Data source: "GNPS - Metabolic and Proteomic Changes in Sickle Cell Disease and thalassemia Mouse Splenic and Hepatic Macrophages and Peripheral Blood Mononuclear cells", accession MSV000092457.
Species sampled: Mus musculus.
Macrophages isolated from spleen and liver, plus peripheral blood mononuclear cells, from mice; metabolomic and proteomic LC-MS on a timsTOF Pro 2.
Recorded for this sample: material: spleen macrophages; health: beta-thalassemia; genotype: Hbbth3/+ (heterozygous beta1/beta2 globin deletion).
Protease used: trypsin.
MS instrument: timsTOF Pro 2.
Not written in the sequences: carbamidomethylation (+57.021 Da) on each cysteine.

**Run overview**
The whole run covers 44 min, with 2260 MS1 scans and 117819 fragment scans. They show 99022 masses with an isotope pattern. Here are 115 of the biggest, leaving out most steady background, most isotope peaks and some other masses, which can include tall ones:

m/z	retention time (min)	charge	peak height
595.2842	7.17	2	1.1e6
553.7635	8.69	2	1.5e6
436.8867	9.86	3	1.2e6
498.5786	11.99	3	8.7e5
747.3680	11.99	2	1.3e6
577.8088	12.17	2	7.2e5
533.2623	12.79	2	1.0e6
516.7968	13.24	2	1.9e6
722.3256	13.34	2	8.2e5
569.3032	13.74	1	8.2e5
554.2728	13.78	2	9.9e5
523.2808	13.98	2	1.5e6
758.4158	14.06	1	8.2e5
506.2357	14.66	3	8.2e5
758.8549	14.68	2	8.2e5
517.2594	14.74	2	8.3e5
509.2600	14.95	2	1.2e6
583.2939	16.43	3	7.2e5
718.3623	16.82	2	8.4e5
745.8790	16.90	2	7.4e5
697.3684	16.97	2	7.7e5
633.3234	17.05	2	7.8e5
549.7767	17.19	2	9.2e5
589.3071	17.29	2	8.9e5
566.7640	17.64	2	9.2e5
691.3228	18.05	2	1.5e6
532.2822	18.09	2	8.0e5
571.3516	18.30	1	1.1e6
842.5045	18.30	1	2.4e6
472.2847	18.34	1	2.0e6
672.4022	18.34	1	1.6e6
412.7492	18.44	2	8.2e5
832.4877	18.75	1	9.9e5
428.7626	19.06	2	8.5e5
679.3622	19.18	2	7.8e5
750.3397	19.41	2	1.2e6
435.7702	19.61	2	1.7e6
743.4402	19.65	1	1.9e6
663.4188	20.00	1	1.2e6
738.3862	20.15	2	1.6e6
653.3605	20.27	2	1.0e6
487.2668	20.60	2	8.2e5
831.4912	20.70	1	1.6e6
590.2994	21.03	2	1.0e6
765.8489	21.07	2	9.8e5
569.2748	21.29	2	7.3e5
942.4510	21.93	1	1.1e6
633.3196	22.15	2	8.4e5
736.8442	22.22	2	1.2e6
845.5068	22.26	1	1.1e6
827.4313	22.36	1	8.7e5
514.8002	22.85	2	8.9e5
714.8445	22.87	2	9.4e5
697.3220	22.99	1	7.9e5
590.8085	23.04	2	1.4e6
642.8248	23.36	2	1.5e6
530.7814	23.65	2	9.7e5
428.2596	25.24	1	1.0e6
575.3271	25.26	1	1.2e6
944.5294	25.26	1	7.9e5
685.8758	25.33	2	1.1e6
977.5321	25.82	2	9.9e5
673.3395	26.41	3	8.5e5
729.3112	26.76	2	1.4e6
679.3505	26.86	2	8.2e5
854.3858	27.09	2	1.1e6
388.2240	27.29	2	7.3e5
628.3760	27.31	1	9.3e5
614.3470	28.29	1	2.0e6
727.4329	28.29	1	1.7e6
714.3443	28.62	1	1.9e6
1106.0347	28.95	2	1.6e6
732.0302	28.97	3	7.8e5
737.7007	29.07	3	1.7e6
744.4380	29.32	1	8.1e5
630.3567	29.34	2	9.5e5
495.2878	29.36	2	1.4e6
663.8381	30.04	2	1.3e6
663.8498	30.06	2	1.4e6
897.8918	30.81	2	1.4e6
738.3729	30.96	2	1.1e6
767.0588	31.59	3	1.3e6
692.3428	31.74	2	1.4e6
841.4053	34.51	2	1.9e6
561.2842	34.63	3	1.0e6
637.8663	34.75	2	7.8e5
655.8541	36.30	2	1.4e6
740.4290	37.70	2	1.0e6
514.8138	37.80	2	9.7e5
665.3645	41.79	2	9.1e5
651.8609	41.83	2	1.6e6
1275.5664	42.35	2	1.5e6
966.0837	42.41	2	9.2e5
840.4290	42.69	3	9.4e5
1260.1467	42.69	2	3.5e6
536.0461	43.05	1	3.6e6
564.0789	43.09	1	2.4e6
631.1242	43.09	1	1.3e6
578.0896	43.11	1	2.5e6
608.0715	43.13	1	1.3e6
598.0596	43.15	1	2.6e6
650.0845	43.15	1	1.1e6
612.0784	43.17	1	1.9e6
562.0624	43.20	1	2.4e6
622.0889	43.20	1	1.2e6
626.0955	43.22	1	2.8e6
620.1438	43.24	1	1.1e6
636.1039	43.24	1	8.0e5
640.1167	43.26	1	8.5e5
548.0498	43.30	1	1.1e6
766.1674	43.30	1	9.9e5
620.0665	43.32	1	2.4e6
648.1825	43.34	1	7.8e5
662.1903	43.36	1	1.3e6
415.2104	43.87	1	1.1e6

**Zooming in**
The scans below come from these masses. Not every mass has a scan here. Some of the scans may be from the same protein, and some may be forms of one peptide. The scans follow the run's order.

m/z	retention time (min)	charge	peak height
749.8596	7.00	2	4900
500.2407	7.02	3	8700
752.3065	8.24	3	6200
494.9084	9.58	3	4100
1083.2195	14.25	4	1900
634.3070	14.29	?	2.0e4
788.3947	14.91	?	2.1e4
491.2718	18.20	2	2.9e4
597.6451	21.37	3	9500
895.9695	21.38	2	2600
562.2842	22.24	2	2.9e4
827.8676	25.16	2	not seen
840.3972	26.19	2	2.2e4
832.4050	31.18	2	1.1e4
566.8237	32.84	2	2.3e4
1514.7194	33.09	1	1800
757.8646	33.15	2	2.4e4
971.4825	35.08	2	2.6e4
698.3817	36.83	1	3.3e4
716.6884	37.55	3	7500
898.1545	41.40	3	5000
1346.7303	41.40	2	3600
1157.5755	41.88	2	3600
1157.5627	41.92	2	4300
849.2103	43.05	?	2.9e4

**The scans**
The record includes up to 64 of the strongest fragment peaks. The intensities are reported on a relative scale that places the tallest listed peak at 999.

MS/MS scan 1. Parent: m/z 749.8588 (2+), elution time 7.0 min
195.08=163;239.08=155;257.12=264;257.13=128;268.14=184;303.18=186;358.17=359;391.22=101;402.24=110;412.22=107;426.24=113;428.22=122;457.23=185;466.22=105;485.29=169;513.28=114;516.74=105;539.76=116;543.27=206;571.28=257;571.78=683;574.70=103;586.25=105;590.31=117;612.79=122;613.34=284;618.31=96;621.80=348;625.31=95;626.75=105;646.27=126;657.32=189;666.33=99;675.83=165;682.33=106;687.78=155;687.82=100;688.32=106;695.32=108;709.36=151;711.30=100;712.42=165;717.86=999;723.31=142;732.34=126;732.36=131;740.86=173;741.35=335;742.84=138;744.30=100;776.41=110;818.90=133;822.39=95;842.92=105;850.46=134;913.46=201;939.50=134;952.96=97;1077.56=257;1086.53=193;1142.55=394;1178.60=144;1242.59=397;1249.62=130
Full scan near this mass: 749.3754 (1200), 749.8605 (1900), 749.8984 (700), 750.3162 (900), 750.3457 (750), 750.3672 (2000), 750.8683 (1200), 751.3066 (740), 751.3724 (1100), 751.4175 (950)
Matched peaks: 303.18 is y2 +QR, 402.24 is y3 +V, 776.41 is y6 +VQM[Oxidation], 913.46 is y7 +H, 457.23 is y7^2+, 571.28 is y11^2+, 1242.59 is y12 +T, 621.80 is y12^2+, 657.32 is y13^2+ +A, 257.12 is b3 +ANA, 358.17 is b4 +T, 586.25 is b8, 723.31 is b9 +H, 822.39 is b10 +V, 1077.56 is y11-64, 1178.60 is y12-64, 612.79 is y12-18^2+, 695.32 is a9, 717.86 is prec-64^2+, 740.86 is prec-18^2+, 741.35 is prec-17^2+
Match: ANATGGGGHVQM[Oxidation]VQR
Chance of being right: 99%
From: Polyunsaturated fatty acid 5-lipoxygenase (Alox5, P48999)

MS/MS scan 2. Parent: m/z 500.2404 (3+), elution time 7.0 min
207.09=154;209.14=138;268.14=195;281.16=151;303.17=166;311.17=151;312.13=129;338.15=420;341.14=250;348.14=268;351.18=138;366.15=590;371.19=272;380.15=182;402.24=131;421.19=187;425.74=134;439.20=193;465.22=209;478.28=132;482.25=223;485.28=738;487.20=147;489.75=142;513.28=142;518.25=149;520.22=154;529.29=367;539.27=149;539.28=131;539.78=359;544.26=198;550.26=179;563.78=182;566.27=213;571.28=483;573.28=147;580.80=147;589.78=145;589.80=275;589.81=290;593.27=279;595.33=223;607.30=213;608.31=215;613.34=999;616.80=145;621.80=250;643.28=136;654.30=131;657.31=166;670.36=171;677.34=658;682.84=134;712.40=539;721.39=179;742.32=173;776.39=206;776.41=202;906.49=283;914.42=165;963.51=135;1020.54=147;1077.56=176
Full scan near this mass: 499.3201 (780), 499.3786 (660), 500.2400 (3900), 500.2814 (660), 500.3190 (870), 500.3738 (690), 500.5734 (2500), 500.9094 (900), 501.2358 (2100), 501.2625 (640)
Same neutral mass as scan 1, at another charge and at about the same time. Recurring here: scan 1's y2, y3, y6, y11^2+, y12^2+ and y13^2+.
Matched peaks: 303.17 is y2 +QR, 402.24 is y3 +V, 677.34 is y5 +QM[Oxidation], 776.41 is y6 +V, 571.28 is y11^2+, 621.80 is y12^2+ +T, 657.31 is y13^2+ +A, 485.28 is y4-64, 613.34 is y5-64, 712.40 is y6-64, 906.49 is y8-64, 963.51 is y9-64, 539.28 is y11-64^2+, 589.80 is y12-64^2+, 341.14 is b4-17, 589.78 is b13-18^2+, 654.30 is b14-17^2+
Match: ANATGGGGHVQM[Oxidation]VQR
Chance of being right: 99%
From: Polyunsaturated fatty acid 5-lipoxygenase (Alox5, P48999)

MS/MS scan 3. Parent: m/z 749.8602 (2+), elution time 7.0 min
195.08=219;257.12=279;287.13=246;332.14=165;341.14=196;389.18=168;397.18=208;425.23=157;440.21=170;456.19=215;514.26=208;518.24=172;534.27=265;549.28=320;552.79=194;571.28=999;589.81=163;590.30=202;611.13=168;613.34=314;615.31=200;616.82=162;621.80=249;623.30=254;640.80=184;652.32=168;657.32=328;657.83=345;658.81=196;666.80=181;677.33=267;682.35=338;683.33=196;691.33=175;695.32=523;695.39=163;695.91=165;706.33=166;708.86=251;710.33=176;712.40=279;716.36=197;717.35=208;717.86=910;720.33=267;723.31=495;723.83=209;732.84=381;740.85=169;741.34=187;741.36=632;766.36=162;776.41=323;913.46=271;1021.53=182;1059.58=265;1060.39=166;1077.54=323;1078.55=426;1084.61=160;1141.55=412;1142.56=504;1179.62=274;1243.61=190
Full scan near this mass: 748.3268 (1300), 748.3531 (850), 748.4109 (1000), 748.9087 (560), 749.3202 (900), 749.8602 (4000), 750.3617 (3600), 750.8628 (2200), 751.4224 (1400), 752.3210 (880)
Same precursor as scan 1 and at about the same time. Shared peaks include scan 1's b3, b9, y6, y7, y11^2+, y12^2+ and y13^2+.
Matched peaks: 549.28 is y4, 677.33 is y5 +Q, 776.41 is y6 +V, 913.46 is y7 +H, 514.26 is y9^2+ +GG, 1141.55 is y11 +GG, 571.28 is y11^2+, 621.80 is y12^2+ +T, 657.32 is y13^2+ +A, 257.12 is b3 +ANA, 723.31 is b9, 613.34 is y5-64, 534.27 is y10-17^2+, 1077.54 is y11-64, 589.81 is y12-64^2+, 341.14 is b4-17, 397.18 is b5-18, 695.32 is a9, 717.86 is prec-64^2+, 740.85 is prec-18^2+, 741.36 is prec-17^2+, 287.13 is int(NAT), 590.30 is y12-64^2+ isotope, 1078.55 is y11-64 isotope
Match: ANATGGGGHVQM[Oxidation]VQR
Chance of being right: 99%
From: Polyunsaturated fatty acid 5-lipoxygenase (Alox5, P48999)

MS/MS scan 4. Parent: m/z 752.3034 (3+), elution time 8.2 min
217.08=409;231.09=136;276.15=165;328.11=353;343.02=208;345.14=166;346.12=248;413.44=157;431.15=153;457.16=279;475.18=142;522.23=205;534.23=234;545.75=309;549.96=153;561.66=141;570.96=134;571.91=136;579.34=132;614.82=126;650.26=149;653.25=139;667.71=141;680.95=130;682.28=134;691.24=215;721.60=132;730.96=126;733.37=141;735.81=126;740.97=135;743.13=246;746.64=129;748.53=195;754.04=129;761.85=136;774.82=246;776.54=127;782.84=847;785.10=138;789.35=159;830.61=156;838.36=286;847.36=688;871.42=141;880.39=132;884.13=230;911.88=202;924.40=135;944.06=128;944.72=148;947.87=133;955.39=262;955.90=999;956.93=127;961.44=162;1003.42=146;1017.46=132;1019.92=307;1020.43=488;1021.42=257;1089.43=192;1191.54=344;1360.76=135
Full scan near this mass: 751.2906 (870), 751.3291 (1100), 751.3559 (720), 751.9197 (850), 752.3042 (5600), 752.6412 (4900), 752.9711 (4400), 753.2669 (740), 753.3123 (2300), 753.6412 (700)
Matched peaks: 276.15 is y2 +EK, 733.37 is y6, 545.75 is y9^2+ +DQN, 1191.54 is y10 +T, 782.84 is y13^2+ +PM[Oxidation]E, 847.36 is y14^2+ +E, 911.88 is y15^2+ +E, 955.39 is y16^2+ +S, 1019.92 is y17^2+ +E, 217.08 is b2 +SE, 346.12 is b3 +E, 691.24 is b6 +SEE, 838.36 is y14-18^2+, 328.11 is b3-18, 746.64 is prec-17^3+, 475.18 is int(PM[Oxidation]ET), 1020.43 is y17^2+ isotope
Match: SEESEEPM[Oxidation]ETDQNAKEEEK
Chance of being right: 99%
From: Heat shock 70 kDa protein 4 (Hspa4, Q61316)

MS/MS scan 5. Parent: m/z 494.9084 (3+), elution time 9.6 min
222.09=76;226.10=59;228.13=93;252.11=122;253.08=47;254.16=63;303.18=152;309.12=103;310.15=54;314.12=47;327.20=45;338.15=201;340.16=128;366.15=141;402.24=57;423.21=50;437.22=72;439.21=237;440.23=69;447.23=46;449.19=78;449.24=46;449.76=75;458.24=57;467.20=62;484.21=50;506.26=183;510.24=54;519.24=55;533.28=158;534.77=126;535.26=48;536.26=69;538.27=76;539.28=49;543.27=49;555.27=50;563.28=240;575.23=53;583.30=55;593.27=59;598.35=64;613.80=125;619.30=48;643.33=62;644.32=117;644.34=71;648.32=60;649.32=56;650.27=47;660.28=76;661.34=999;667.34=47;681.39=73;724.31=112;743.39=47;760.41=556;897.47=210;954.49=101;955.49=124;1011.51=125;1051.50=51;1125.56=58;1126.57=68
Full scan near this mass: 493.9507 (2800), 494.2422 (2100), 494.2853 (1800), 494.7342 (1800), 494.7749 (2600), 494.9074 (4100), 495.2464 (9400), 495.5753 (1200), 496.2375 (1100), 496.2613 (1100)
Compared with scan 2, this peptide measures about 16.00 Da lighter. Recurring here: that scan's y2 and y3. Moved by the same mass, divided by the ion's charge: scan 2's y5 to 661.34, y6 to 760.41, y11^2+ to 563.28, y12^2+ to 613.80, y13^2+ to 649.32.
Matched peaks: 303.18 is y2 +QR, 402.24 is y3 +V, 533.28 is y4 +M, 661.34 is y5 +Q, 760.41 is y6 +V, 897.47 is y7 +H, 449.24 is y7^2+, 954.49 is y8 +G, 1011.51 is y9 +G, 506.26 is y9^2+, 534.77 is y10^2+ +G, 1125.56 is y11 +G, 563.28 is y11^2+, 613.80 is y12^2+ +T, 649.32 is y13^2+ +A, 644.32 is y5-17, 743.39 is y6-17, 1051.50 is y10-17, 340.16 is b4-18, 228.13 is int(VQ), 252.11 is int(GGH), 458.24 is int(VQMV)
Match: ANATGGGGHVQMVQR
Chance of being right: 99%
From: Polyunsaturated fatty acid 5-lipoxygenase (Alox5, P48999)

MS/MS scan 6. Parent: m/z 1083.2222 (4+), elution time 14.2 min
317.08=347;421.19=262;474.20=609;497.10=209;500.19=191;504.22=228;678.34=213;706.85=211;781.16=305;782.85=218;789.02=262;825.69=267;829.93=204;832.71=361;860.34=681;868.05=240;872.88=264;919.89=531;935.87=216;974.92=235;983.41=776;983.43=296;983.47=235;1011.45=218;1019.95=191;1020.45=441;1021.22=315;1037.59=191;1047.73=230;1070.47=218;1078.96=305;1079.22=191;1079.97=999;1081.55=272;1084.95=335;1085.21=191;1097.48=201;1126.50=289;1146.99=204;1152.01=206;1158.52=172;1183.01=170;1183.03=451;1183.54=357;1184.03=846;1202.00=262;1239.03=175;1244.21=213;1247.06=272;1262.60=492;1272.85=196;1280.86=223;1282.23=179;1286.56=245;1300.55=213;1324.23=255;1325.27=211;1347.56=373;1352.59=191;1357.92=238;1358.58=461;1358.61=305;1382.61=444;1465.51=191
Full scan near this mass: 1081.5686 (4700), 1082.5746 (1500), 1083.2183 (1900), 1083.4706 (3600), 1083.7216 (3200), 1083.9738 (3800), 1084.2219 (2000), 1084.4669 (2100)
Matched peaks: 678.34 is y7, 1019.95 is y19^2+, 1070.47 is y20^2+ +T, 1183.03 is y22^2+ +PQ, 789.02 is y22^3+, 1247.06 is y23^2+ +Q, 474.20 is b4, 860.34 is b7 +QEE, 983.41 is b16^2+, 1280.86 is b33^3+, 1011.45 is y19-17^2+, 974.92 is b16-17^2+, 1286.56 is b22-17^2+, 1078.96 is prec-17^4+, 1020.45 is y19^2+ isotope, 1079.22 is prec-17^4+ isotope
Match: MQVDQEEPHTEEQQQQPQTPAENKAESEEM[Oxidation]ETSQAGSK
Chance of being right: 60%
From: Heat shock 70 kDa protein 4 (Hspa4, Q61316), if the peptide is right

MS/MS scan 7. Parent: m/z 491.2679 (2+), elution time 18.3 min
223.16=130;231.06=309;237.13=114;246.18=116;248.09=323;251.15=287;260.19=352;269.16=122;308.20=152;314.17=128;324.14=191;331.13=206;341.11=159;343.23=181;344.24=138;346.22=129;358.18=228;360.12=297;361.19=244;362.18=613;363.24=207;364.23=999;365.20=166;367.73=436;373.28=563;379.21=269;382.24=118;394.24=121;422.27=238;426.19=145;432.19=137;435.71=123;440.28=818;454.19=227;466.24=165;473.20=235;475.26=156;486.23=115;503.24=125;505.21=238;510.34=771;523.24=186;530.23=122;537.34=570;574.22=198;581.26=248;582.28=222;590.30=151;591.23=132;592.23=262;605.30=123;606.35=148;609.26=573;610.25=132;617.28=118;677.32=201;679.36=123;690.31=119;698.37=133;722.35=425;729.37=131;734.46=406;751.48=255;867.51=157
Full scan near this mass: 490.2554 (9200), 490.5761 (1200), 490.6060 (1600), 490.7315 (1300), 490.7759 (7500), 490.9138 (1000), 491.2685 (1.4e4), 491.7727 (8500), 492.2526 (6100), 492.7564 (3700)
Matched peaks: 260.19 is y2 +LK, 373.28 is y3 +I, 510.34 is y4 +H, 751.48 is y6 +QI, 231.06 is b2 +DD, 609.26 is b5 +QIH, 722.35 is b6 +I, 367.73 is y6-17^2+, 341.11 is b3-18, 454.19 is b4-18, 592.23 is b5-17, 581.26 is a5, 364.23 is int(IHI), 379.21 is int(QIH)
Match: DDQIHILK
Chance of being right: 98%
From: Polyunsaturated fatty acid 5-lipoxygenase (Alox5, P48999)

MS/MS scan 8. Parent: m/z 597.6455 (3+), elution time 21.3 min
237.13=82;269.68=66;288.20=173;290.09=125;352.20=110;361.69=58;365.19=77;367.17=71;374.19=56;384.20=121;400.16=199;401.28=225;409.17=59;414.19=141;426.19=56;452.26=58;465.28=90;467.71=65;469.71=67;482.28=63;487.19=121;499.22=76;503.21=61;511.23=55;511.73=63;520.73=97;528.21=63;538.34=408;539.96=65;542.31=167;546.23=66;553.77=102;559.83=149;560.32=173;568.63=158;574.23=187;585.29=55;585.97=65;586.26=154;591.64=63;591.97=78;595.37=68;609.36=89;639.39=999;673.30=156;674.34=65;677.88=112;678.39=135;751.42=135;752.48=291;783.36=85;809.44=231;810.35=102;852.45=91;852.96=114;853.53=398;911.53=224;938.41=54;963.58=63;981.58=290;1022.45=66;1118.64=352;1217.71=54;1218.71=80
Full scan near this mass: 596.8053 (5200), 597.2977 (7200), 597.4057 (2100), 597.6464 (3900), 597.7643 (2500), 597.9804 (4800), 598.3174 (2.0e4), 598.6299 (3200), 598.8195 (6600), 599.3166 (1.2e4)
Matched peaks: 288.20 is y2 +LR, 401.28 is y3 +L, 538.34 is y4 +H, 269.68 is y4^2+, 639.39 is y5 +T, 752.48 is y6 +I, 853.53 is y7 +T, 981.58 is y8 +Q, 1118.64 is y9 +H, 559.83 is y9^2+, 1217.71 is y10 +V, 609.36 is y10^2+, 677.88 is y11^2+ +H, 751.42 is y12^2+ +F, 852.45 is y14^2+ +SD, 568.63 is y14^3+, 290.09 is b3 +SSD, 574.23 is b5 +FH, 673.30 is b6 +V, 810.35 is b7 +H, 938.41 is b8 +Q, 469.71 is b8^2+, 963.58 is y8-18, 482.28 is y8-18^2+, 511.23 is b9-18^2+, 546.23 is a5, 591.64 is prec-18^3+, 591.97 is prec-17^3+, 237.13 is int(HV), 352.20 is int(ITH), 365.19 is int(VHQ), 367.17 is int(HQT), 374.19 is int(HVH), 384.20 is int(FHV), 400.16 is int(DFH), 465.28 is int(ITHL), 487.19 is int(SDFH), 511.73 is b9-18^2+ isotope, 560.32 is y9^2+ isotope, 678.39 is y11^2+ isotope, 852.96 is y14^2+ isotope, 1218.71 is y10 isotope
Match: SSDFHVHQTITHLLR
Chance of being right: 99%
From: Polyunsaturated fatty acid 5-lipoxygenase (Alox5, P48999)

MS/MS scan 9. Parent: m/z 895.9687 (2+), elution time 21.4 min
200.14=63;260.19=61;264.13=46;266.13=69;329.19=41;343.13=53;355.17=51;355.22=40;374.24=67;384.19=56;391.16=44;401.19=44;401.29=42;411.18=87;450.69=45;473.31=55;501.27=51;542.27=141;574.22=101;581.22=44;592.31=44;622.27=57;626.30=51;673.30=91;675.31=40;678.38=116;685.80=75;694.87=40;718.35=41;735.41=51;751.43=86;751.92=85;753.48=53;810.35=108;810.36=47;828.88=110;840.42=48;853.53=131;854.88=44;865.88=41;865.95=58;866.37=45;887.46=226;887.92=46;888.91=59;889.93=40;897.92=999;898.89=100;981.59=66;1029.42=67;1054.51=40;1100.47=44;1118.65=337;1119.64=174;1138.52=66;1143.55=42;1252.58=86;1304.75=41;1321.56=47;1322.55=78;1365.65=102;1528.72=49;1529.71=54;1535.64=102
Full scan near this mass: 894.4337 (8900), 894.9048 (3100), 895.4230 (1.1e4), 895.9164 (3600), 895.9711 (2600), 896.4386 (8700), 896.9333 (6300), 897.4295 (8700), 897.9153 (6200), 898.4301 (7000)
Same neutral mass as scan 8, in a different charge state and at about the same time. Recurring here: scan 8's b5, b6, b7, y3, y7, y8, y9 and y12^2+.
Matched peaks: 401.29 is y3 +LLR, 853.53 is y7, 981.59 is y8 +Q, 1118.65 is y9 +H, 751.43 is y12^2+ +FHV, 574.22 is b5, 673.30 is b6 +V, 810.35 is b7 +H, 887.46 is prec-17^2+
Match: SSDFHVHQTITHLLR
Chance of being right: 90%
From: Polyunsaturated fatty acid 5-lipoxygenase (Alox5, P48999)

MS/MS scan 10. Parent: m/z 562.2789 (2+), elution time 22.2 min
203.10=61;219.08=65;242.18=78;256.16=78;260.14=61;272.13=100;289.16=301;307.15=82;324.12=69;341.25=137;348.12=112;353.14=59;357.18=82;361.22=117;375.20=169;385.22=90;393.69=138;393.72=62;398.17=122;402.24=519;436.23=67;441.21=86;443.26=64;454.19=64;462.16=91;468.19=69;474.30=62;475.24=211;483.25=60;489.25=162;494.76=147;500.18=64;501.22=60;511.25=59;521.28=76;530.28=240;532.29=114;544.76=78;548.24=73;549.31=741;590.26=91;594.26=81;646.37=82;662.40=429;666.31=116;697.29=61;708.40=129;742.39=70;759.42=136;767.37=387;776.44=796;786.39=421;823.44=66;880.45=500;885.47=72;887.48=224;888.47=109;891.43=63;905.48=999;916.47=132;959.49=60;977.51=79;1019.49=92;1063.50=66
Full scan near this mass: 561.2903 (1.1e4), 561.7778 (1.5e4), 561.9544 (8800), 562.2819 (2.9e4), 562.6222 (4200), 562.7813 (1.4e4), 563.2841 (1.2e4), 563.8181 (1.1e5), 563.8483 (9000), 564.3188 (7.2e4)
Matched peaks: 289.16 is y2 +NR, 402.24 is y3 +I, 549.31 is y4 +F, 662.40 is y5 +L, 776.44 is y6 +N, 905.48 is y7 +E, 348.12 is b3 +AM[Oxidation]E, 462.16 is b4 +N, 272.13 is y2-17, 385.22 is y3-17, 532.29 is y4-17, 759.42 is y6-17, 887.48 is y7-18, 398.17 is b4-64, 511.25 is b5-64, 530.28 is prec-64^2+, 357.18 is int(ENL)
Match: AM[Oxidation]ENLFINR
Chance of being right: 99%
From: Polyunsaturated fatty acid 5-lipoxygenase (Alox5, P48999)
Further peaks fit a co-eluting peptide: NQGDFSLSVR [z=2] - 361.22 is y3, 474.30 is y4, 708.40 is y6, 880.45 is y8

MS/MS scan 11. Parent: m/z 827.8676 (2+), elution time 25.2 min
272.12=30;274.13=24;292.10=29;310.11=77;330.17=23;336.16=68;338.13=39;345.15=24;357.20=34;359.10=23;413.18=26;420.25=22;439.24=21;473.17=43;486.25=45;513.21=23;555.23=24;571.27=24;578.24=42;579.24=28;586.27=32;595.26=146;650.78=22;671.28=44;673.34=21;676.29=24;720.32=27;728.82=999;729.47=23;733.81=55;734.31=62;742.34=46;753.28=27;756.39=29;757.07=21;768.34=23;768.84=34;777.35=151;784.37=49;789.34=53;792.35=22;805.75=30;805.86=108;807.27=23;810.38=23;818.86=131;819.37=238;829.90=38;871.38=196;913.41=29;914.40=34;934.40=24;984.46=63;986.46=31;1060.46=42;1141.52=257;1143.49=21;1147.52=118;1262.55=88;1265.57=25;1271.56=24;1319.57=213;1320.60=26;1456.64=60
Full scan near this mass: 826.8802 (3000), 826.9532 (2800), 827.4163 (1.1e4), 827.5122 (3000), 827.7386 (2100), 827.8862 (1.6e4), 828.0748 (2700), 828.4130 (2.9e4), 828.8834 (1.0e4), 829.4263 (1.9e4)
Matched peaks: 595.26 is y4, 742.34 is y5 +F, 871.38 is y6 +E, 984.46 is y7 +I, 1147.52 is y8 +Y, 1262.55 is y9 +D, 1319.57 is y10 +G, 1456.64 is y11 +H, 728.82 is y11^2+, 777.35 is y12^2+ +P, 336.16 is b3 +TPH, 671.28 is b6 +GDY, 784.37 is b7 +I, 913.41 is b8 +E, 1060.46 is b9 +F, 578.24 is y4-17, 720.32 is y11-17^2+, 768.34 is y12-18^2+, 768.84 is y12-17^2+, 818.86 is prec-18^2+, 819.37 is prec-17^2+, 473.17 is int(HGDY)
Match: TPHGDYIEFPCYR
Chance of being right: 99%
From: Polyunsaturated fatty acid 5-lipoxygenase (Alox5, P48999)

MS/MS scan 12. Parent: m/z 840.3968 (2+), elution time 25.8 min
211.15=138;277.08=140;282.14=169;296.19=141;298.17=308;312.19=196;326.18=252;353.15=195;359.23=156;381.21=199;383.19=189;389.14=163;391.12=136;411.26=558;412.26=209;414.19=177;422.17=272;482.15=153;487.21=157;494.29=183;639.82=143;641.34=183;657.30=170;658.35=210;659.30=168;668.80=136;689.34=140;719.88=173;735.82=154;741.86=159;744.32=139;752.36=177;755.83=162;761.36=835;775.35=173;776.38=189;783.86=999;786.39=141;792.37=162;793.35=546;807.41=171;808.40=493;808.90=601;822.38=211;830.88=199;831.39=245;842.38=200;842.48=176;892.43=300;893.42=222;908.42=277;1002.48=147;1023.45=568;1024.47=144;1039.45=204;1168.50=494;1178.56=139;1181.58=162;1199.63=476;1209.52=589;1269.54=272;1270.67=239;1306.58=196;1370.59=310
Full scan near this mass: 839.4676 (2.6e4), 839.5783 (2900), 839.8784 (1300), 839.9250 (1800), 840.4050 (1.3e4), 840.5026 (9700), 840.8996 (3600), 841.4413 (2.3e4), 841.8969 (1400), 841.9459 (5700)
Matched peaks: 793.35 is y6, 892.43 is y7 +V, 1039.45 is y8 +M[Oxidation], 1168.50 is y9 +E, 1269.54 is y10 +T, 1370.59 is y11 +T, 783.86 is y13^2+ +PV, 211.15 is b2 +LP, 411.26 is b4 +VT, 641.34 is b6 +TE, 1306.58 is y11-64, 494.29 is b5-18, 808.40 is prec-64^2+, 831.39 is prec-18^2+, 298.17 is int(PVT), 808.90 is prec-64^2+ isotope
Match: LPVTTEM[Oxidation]VECSLER
Chance of being right: 99%
From: Polyunsaturated fatty acid 5-lipoxygenase (Alox5, P48999)
Further peaks fit a co-eluting peptide: ILDQGEDFPASEMAR [z=2] - 761.36 is y7, 908.42 is y8, 1023.45 is y9, 1209.52 is y11

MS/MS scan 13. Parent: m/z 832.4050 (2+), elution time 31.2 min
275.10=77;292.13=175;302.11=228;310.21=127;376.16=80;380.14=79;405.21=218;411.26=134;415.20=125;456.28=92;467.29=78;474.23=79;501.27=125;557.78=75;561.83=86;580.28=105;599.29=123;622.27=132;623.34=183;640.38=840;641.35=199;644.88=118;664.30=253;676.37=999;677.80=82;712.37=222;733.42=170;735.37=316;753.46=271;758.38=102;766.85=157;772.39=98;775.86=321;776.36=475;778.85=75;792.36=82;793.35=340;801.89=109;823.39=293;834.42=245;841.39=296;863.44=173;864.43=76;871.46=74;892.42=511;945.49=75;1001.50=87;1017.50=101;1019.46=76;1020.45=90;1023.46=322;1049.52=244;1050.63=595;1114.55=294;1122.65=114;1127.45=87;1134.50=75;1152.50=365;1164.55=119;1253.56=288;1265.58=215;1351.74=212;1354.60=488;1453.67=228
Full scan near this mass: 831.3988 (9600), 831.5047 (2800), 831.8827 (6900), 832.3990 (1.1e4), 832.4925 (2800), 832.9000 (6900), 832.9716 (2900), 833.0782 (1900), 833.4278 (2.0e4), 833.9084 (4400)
Relative to scan 12, this peptide measures about 15.98 Da lighter. Recurring here: scan 12's b4, b6, y6 and y7. Moved by the same mass, divided by the ion's charge: scan 12's y8 to 1023.46, y9 to 1152.50, y10 to 1253.56, y11 to 1354.60, y13^2+ to 775.86.
Matched peaks: 664.30 is y5, 793.35 is y6 +E, 892.42 is y7 +V, 1023.46 is y8 +M, 1152.50 is y9 +E, 1253.56 is y10 +T, 1354.60 is y11 +T, 677.80 is y11^2+, 1453.67 is y12 +V, 775.86 is y13^2+ +P, 310.21 is b3 +LPV, 411.26 is b4 +T, 641.35 is b6 +TE, 772.39 is b7 +M, 871.46 is b8 +V, 1134.50 is y9-18, 766.85 is y13-18^2+, 623.34 is b6-18, 823.39 is prec-18^2+, 776.36 is y13^2+ isotope
Match: LPVTTEMVECSLER
Chance of being right: 99%
From: Polyunsaturated fatty acid 5-lipoxygenase (Alox5, P48999)
Further peaks fit a co-eluting peptide: TVIPGM[Oxidation]PTVIPPGLTR [z=2] - 640.38 is y6, 712.37 is b7, 753.46 is y7, 1050.63 is y10, 1351.74 is y13

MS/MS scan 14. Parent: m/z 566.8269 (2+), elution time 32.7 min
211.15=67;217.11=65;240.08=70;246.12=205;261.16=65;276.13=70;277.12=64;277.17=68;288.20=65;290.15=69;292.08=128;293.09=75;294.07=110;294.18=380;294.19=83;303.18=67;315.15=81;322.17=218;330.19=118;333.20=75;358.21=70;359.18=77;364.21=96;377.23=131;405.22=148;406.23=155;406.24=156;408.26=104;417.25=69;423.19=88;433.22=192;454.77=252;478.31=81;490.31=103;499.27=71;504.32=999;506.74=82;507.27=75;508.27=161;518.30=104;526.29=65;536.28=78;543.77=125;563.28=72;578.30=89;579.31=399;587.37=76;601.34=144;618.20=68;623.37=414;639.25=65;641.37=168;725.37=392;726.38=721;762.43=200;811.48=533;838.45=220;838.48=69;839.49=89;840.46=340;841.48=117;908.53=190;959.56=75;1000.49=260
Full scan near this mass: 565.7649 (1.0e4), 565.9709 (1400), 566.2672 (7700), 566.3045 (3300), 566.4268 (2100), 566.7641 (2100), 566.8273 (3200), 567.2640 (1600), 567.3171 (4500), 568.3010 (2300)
Matched peaks: 294.18 is y2 +FK, 504.32 is y4 +PL, 641.37 is y5 +H, 811.48 is y7 +AV, 406.24 is y7^2+, 908.53 is y8 +P, 454.77 is y8^2+, 322.17 is b3 +[Gln->pyro-Glu]-QLP, 405.22 is int(PAVH)
Match: [Gln->pyro-Glu]-QLPAVHPLFK
Chance of being right: 99%
From: Polyunsaturated fatty acid 5-lipoxygenase (Alox5, P48999)

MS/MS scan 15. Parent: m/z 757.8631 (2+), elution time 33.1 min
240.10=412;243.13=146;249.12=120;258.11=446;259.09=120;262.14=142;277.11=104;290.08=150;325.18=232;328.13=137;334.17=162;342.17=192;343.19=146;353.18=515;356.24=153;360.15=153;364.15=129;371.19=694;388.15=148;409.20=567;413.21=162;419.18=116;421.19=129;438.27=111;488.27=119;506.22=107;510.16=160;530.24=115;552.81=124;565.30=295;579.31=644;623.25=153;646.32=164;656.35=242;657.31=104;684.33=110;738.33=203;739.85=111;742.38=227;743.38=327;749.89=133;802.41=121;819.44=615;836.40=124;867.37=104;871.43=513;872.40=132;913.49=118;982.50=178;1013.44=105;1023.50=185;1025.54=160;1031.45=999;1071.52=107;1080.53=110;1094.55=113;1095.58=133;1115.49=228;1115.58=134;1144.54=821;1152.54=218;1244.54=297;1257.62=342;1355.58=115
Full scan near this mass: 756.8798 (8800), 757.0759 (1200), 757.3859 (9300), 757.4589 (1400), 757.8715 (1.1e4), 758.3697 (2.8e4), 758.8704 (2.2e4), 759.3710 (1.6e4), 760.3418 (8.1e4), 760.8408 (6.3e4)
Matched peaks: 262.14 is y2 +DK, 409.20 is y3 +F, 579.31 is y5 +GL, 742.38 is y6 +Y, 871.43 is y7 +E, 1031.45 is y8 +C, 1144.54 is y9 +I, 1257.62 is y10 +L, 258.11 is b2 +EQ, 371.19 is b3 +L, 1013.44 is y8-18, 684.33 is y11-18^2+, 240.10 is b2-18, 353.18 is b3-18, 290.08 is int(CE), 334.17 is int(YGL)
Match: EQLICEYGLFDK
Chance of being right: 99%
From: Polyunsaturated fatty acid 5-lipoxygenase (Alox5, P48999)
Further peaks fit a co-eluting peptide: ESFEETLDPFSSK [z=2] - 364.15 is b3, 565.30 is y5, 1023.50 is y9, 1152.54 is y10

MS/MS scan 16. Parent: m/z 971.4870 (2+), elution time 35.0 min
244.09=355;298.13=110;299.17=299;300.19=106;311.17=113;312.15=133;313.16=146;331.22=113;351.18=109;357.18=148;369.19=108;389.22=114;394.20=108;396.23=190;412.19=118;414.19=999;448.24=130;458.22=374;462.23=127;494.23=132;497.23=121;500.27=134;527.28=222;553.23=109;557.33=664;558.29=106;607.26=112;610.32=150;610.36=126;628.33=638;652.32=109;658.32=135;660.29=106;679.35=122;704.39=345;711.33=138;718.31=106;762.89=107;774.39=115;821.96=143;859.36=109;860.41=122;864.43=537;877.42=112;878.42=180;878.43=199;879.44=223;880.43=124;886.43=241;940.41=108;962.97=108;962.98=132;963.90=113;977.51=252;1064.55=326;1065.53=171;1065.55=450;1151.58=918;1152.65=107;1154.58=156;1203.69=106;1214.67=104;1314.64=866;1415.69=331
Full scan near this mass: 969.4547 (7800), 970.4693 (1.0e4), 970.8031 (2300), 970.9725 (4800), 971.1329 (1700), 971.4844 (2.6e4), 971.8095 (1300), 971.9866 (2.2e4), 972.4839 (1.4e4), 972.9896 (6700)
Matched peaks: 557.33 is y5, 704.39 is y6 +F, 864.43 is y7 +C, 977.51 is y8 +L, 1064.55 is y9 +S, 1151.58 is y10 +S, 1314.64 is y11 +Y, 1415.69 is y12 +T, 886.43 is y15^2+ +QDL, 299.17 is b3 +AVQ, 414.19 is b4 +D, 527.28 is b5 +L, 628.33 is b6 +T, 878.43 is b8 +YS, 877.42 is y15-18^2+, 610.32 is b6-18, 860.41 is b8-18, 962.97 is prec-17^2+, 244.09 is int(QD), 357.18 is int(QDL), 458.22 is int(QDLT)
Match: AVQDLTYSSLCFPEAIK
Chance of being right: 99%
From: Polyunsaturated fatty acid 5-lipoxygenase (Alox5, P48999)

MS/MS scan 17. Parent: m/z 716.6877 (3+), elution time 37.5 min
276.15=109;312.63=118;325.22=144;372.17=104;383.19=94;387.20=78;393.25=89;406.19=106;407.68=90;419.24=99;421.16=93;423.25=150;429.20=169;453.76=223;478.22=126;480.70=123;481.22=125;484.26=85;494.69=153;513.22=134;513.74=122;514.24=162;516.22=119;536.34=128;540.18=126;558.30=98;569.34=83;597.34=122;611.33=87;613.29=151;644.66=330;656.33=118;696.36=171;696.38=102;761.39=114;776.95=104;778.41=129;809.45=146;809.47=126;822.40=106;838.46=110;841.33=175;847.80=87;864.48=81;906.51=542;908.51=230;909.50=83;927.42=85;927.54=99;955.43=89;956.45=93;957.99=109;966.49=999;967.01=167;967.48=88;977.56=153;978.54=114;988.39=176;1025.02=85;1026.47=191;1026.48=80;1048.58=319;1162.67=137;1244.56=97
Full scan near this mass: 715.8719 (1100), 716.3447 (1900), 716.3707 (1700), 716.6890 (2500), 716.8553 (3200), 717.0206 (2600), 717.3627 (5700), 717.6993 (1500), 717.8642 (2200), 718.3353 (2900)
Matched peaks: 423.25 is y3 +LYK, 536.34 is y4 +L, 696.38 is y5 +C, 809.45 is y6 +I, 906.51 is y7 +P, 453.76 is y7^2+, 977.56 is y8 +A, 1048.58 is y9 +A, 966.49 is y16^2+, 644.66 is y16^3+, 957.99 is y16-17^2+, 484.26 is int(PICL), 514.24 is int(THQF), 597.34 is int(PICLL)
Match: TDPCTHQFLAAPICLLYK
Chance of being right: 90%
From: Polyunsaturated fatty acid 5-lipoxygenase (Alox5, P48999)

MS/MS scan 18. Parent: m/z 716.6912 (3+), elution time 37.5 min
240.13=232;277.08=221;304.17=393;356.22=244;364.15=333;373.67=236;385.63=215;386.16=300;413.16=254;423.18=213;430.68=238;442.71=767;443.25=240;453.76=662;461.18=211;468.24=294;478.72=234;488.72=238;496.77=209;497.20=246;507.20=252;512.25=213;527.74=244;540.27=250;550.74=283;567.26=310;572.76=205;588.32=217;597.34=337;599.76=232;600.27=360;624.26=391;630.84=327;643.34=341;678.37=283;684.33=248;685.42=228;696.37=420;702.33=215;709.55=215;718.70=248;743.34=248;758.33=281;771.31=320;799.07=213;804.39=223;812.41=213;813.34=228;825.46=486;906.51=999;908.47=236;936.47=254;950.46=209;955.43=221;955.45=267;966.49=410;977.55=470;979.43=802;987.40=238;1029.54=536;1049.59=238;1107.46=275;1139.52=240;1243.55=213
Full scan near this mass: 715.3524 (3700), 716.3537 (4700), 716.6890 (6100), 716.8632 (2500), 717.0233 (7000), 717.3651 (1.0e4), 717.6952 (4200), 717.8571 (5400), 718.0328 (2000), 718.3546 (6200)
Same precursor as scan 17 and at about the same time. Recurring here: scan 17's y5, y7, y7^2+, y8 and y16^2+.
Matched peaks: 696.37 is y5, 906.51 is y7 +PI, 453.76 is y7^2+, 977.55 is y8 +A, 966.49 is y16^2+, 987.40 is b8, 550.74 is b9^2+ +L
Match: TDPCTHQFLAAPICLLYK
Chance of being right: 90%
From: Polyunsaturated fatty acid 5-lipoxygenase (Alox5, P48999)

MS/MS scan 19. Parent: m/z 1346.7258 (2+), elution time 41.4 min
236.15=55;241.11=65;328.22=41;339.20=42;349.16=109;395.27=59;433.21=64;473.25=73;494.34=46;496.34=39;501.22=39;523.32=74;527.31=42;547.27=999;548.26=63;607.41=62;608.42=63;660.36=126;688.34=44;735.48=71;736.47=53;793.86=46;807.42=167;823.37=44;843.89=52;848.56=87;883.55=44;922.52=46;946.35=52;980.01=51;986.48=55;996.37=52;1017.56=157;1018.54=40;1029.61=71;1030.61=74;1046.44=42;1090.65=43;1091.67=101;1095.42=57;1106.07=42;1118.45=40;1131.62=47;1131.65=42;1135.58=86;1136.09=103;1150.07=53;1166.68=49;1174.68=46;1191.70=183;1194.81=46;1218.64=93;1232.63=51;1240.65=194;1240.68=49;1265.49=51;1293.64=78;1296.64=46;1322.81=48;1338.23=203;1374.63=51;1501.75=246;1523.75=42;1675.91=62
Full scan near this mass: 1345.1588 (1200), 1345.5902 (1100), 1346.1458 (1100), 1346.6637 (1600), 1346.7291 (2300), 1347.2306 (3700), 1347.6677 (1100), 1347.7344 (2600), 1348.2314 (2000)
Matched peaks: 349.16 is y3 +DSK, 547.27 is y5 +PT, 660.36 is y6 +L, 807.42 is y7 +F, 1017.56 is y9 +PI, 1131.62 is y10 +N, 1218.64 is y11 +S, 1501.75 is y14 +PGE, 1135.58 is y21^2+, 1240.65 is y23^2+ +PI, 494.34 is b5, 607.41 is b6 +I, 735.48 is b7 +Q, 848.56 is b8 +L, 1090.65 is b10 +NQ, 1191.70 is b11 +T, 1675.91 is b16, 1174.68 is b11-17, 1338.23 is prec-17^2+, 395.27 is int(PIAI)
Match: IVPIAIQLNQTPGESNPIFLPTDSK
Chance of being right: 99%
From: Polyunsaturated fatty acid 5-lipoxygenase (Alox5, P48999)

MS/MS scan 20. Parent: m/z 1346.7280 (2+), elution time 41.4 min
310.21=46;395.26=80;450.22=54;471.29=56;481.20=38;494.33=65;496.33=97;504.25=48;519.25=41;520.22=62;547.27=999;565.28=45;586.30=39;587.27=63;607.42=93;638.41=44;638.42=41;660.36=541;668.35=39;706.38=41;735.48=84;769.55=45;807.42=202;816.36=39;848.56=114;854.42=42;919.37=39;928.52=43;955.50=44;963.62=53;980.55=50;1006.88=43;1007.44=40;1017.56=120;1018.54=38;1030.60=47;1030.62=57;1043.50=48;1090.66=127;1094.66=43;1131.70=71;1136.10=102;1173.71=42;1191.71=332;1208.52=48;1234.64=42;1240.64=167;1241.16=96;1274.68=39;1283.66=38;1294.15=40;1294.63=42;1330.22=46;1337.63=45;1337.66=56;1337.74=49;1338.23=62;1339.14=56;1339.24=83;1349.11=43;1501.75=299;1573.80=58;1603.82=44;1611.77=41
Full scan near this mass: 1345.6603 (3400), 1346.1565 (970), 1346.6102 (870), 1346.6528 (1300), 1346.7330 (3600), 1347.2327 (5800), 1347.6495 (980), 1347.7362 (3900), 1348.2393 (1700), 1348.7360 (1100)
Same precursor as scan 19 and at about the same time. The peaks in common include that scan's b10, b11, y5, y6, y7, y9, y14 and y23^2+.
Matched peaks: 450.22 is y4, 547.27 is y5 +P, 660.36 is y6 +L, 807.42 is y7 +F, 1017.56 is y9 +PI, 1501.75 is y14, 1240.64 is y23^2+, 310.21 is b3 +IVP, 494.33 is b5 +IA, 607.42 is b6 +I, 735.48 is b7 +Q, 848.56 is b8 +L, 1090.66 is b10 +NQ, 1191.71 is b11 +T, 1173.71 is b11-18, 1337.74 is prec-18^2+, 1338.23 is prec-17^2+, 395.26 is int(PIAI), 471.29 is int(PIFL)
Match: IVPIAIQLNQTPGESNPIFLPTDSK
Chance of being right: 99%
From: Polyunsaturated fatty acid 5-lipoxygenase (Alox5, P48999)

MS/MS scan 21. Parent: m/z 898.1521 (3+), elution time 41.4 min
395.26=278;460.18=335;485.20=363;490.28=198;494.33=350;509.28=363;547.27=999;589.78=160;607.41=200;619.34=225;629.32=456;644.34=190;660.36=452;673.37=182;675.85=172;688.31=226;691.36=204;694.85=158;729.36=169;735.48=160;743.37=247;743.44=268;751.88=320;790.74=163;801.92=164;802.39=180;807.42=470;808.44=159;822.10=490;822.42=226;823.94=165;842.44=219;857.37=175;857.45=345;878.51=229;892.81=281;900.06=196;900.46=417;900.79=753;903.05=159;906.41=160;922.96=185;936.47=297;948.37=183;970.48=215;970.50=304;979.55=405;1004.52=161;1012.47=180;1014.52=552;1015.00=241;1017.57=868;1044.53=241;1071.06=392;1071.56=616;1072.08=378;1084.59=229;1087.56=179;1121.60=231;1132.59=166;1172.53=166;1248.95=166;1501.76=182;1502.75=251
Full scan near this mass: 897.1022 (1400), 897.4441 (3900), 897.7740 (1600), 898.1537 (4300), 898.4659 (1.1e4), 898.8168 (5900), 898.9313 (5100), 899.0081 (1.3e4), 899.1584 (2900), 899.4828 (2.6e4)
Same neutral mass as scan 19, at another charge and at about the same time. Recurring here: scan 19's b5, b6, b7, y5, y6, y7, y9 and y14.
Matched peaks: 547.27 is y5, 660.36 is y6 +L, 807.42 is y7 +F, 1017.57 is y9 +PI, 509.28 is y9^2+, 1501.76 is y14, 801.92 is y15^2+ +T, 922.96 is y17^2+ +NQ, 494.33 is b5, 607.41 is b6 +I, 735.48 is b7 +Q, 970.50 is y18-18^2+, 485.20 is int(PGESN), 1502.75 is y14 isotope
Match: IVPIAIQLNQTPGESNPIFLPTDSK
Chance of being right: 90%
From: Polyunsaturated fatty acid 5-lipoxygenase (Alox5, P48999)

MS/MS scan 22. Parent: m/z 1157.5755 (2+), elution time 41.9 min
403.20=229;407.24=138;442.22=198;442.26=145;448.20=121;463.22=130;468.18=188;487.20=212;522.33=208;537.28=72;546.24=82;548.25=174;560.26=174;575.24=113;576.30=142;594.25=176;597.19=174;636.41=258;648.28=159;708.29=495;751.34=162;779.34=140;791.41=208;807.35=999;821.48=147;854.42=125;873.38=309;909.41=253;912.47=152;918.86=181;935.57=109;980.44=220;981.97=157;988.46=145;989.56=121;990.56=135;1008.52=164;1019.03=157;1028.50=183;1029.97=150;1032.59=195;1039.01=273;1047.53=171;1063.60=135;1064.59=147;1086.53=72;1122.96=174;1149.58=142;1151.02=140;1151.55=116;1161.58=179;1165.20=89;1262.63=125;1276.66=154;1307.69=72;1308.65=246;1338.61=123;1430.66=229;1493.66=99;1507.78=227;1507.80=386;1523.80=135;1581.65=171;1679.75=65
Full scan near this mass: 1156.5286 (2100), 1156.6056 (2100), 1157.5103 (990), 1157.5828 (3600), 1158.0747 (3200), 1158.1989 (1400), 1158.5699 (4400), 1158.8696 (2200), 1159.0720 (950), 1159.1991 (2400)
Matched peaks: 522.33 is y4, 821.48 is y7 +GEI, 1063.60 is y9 +EL, 1307.69 is y11 +DE, 1507.80 is y13 +TV, 708.29 is b7, 807.35 is b8 +V, 1493.66 is b14, 1679.75 is b16 +GE, 575.24 is b6-18, 463.22 is int(GEIY)
Match: GAVDSYDVTVDEELGEIYLVK
Chance of being right: 90%
From: Polyunsaturated fatty acid 5-lipoxygenase (Alox5, P48999)

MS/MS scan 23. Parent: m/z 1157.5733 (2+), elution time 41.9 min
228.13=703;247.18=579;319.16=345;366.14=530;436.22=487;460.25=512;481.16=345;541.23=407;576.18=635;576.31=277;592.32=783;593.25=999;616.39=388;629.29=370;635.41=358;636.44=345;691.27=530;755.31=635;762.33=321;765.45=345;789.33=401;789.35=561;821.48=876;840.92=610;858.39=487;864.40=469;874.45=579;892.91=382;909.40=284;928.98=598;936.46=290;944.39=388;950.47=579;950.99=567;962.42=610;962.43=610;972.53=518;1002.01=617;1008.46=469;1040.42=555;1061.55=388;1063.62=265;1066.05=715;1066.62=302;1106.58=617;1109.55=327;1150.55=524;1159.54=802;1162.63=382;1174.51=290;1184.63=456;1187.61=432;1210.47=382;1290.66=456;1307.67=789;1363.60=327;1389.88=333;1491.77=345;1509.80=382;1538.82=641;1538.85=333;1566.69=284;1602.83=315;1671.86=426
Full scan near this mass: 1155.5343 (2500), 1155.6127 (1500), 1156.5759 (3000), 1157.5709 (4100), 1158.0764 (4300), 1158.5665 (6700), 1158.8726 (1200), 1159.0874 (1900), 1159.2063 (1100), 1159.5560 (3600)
Matched peaks: 635.41 is y5, 821.48 is y7 +GE, 1307.67 is y11, 593.25 is b6, 1290.66 is y11-17, 789.33 is b8-18
Match: GAVDSYDVTVDEELGEIYLVK
Chance of being right: 90%
From: Polyunsaturated fatty acid 5-lipoxygenase (Alox5, P48999)

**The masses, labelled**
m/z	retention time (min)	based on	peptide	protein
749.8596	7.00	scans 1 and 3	ANATGGGGHVQM[Oxidation]VQR	Alox5
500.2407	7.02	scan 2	ANATGGGGHVQM[Oxidation]VQR	Alox5
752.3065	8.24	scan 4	SEESEEPM[Oxidation]ETDQNAKEEEK	Hspa4
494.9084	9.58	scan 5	ANATGGGGHVQMVQR	Alox5
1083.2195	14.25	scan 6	MQVDQEEPHTEEQQQQPQTPAENKAESEEM[Oxidation]ETSQAGSK (uncertain)	Hspa4, if the peptide is right
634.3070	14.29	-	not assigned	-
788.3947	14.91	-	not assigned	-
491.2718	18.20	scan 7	DDQIHILK	Alox5
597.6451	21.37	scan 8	SSDFHVHQTITHLLR	Alox5
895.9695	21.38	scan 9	SSDFHVHQTITHLLR	Alox5
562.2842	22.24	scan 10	AM[Oxidation]ENLFINR	Alox5
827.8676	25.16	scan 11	TPHGDYIEFPCYR	Alox5
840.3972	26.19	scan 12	LPVTTEM[Oxidation]VECSLER	Alox5
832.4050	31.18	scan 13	LPVTTEMVECSLER	Alox5
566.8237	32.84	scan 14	[Gln->pyro-Glu]-QLPAVHPLFK	Alox5
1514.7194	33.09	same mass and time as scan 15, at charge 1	EQLICEYGLFDK	Alox5
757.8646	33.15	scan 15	EQLICEYGLFDK	Alox5
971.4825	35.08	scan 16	AVQDLTYSSLCFPEAIK	Alox5
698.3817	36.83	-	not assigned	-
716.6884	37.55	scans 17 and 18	TDPCTHQFLAAPICLLYK	Alox5
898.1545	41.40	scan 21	IVPIAIQLNQTPGESNPIFLPTDSK	Alox5
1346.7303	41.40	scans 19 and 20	IVPIAIQLNQTPGESNPIFLPTDSK	Alox5
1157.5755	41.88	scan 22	GAVDSYDVTVDEELGEIYLVK	Alox5
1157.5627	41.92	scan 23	GAVDSYDVTVDEELGEIYLVK	Alox5
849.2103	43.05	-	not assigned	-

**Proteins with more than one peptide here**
- Scans 1, 2, 3, 5, 7, 8, 9, 10, 11, 12, 13, 14, 15, 16, 17, 18, 19, 20, 21, 22 and 23: 12 peptides of Polyunsaturated fatty acid 5-lipoxygenase (Alox5, P48999). These scans cover residues 49-69, 90-102, 122-129, 185-193, 256-269, 298-315, 321-345, 357-371, 386-395 and 413-456 of its 674 residues.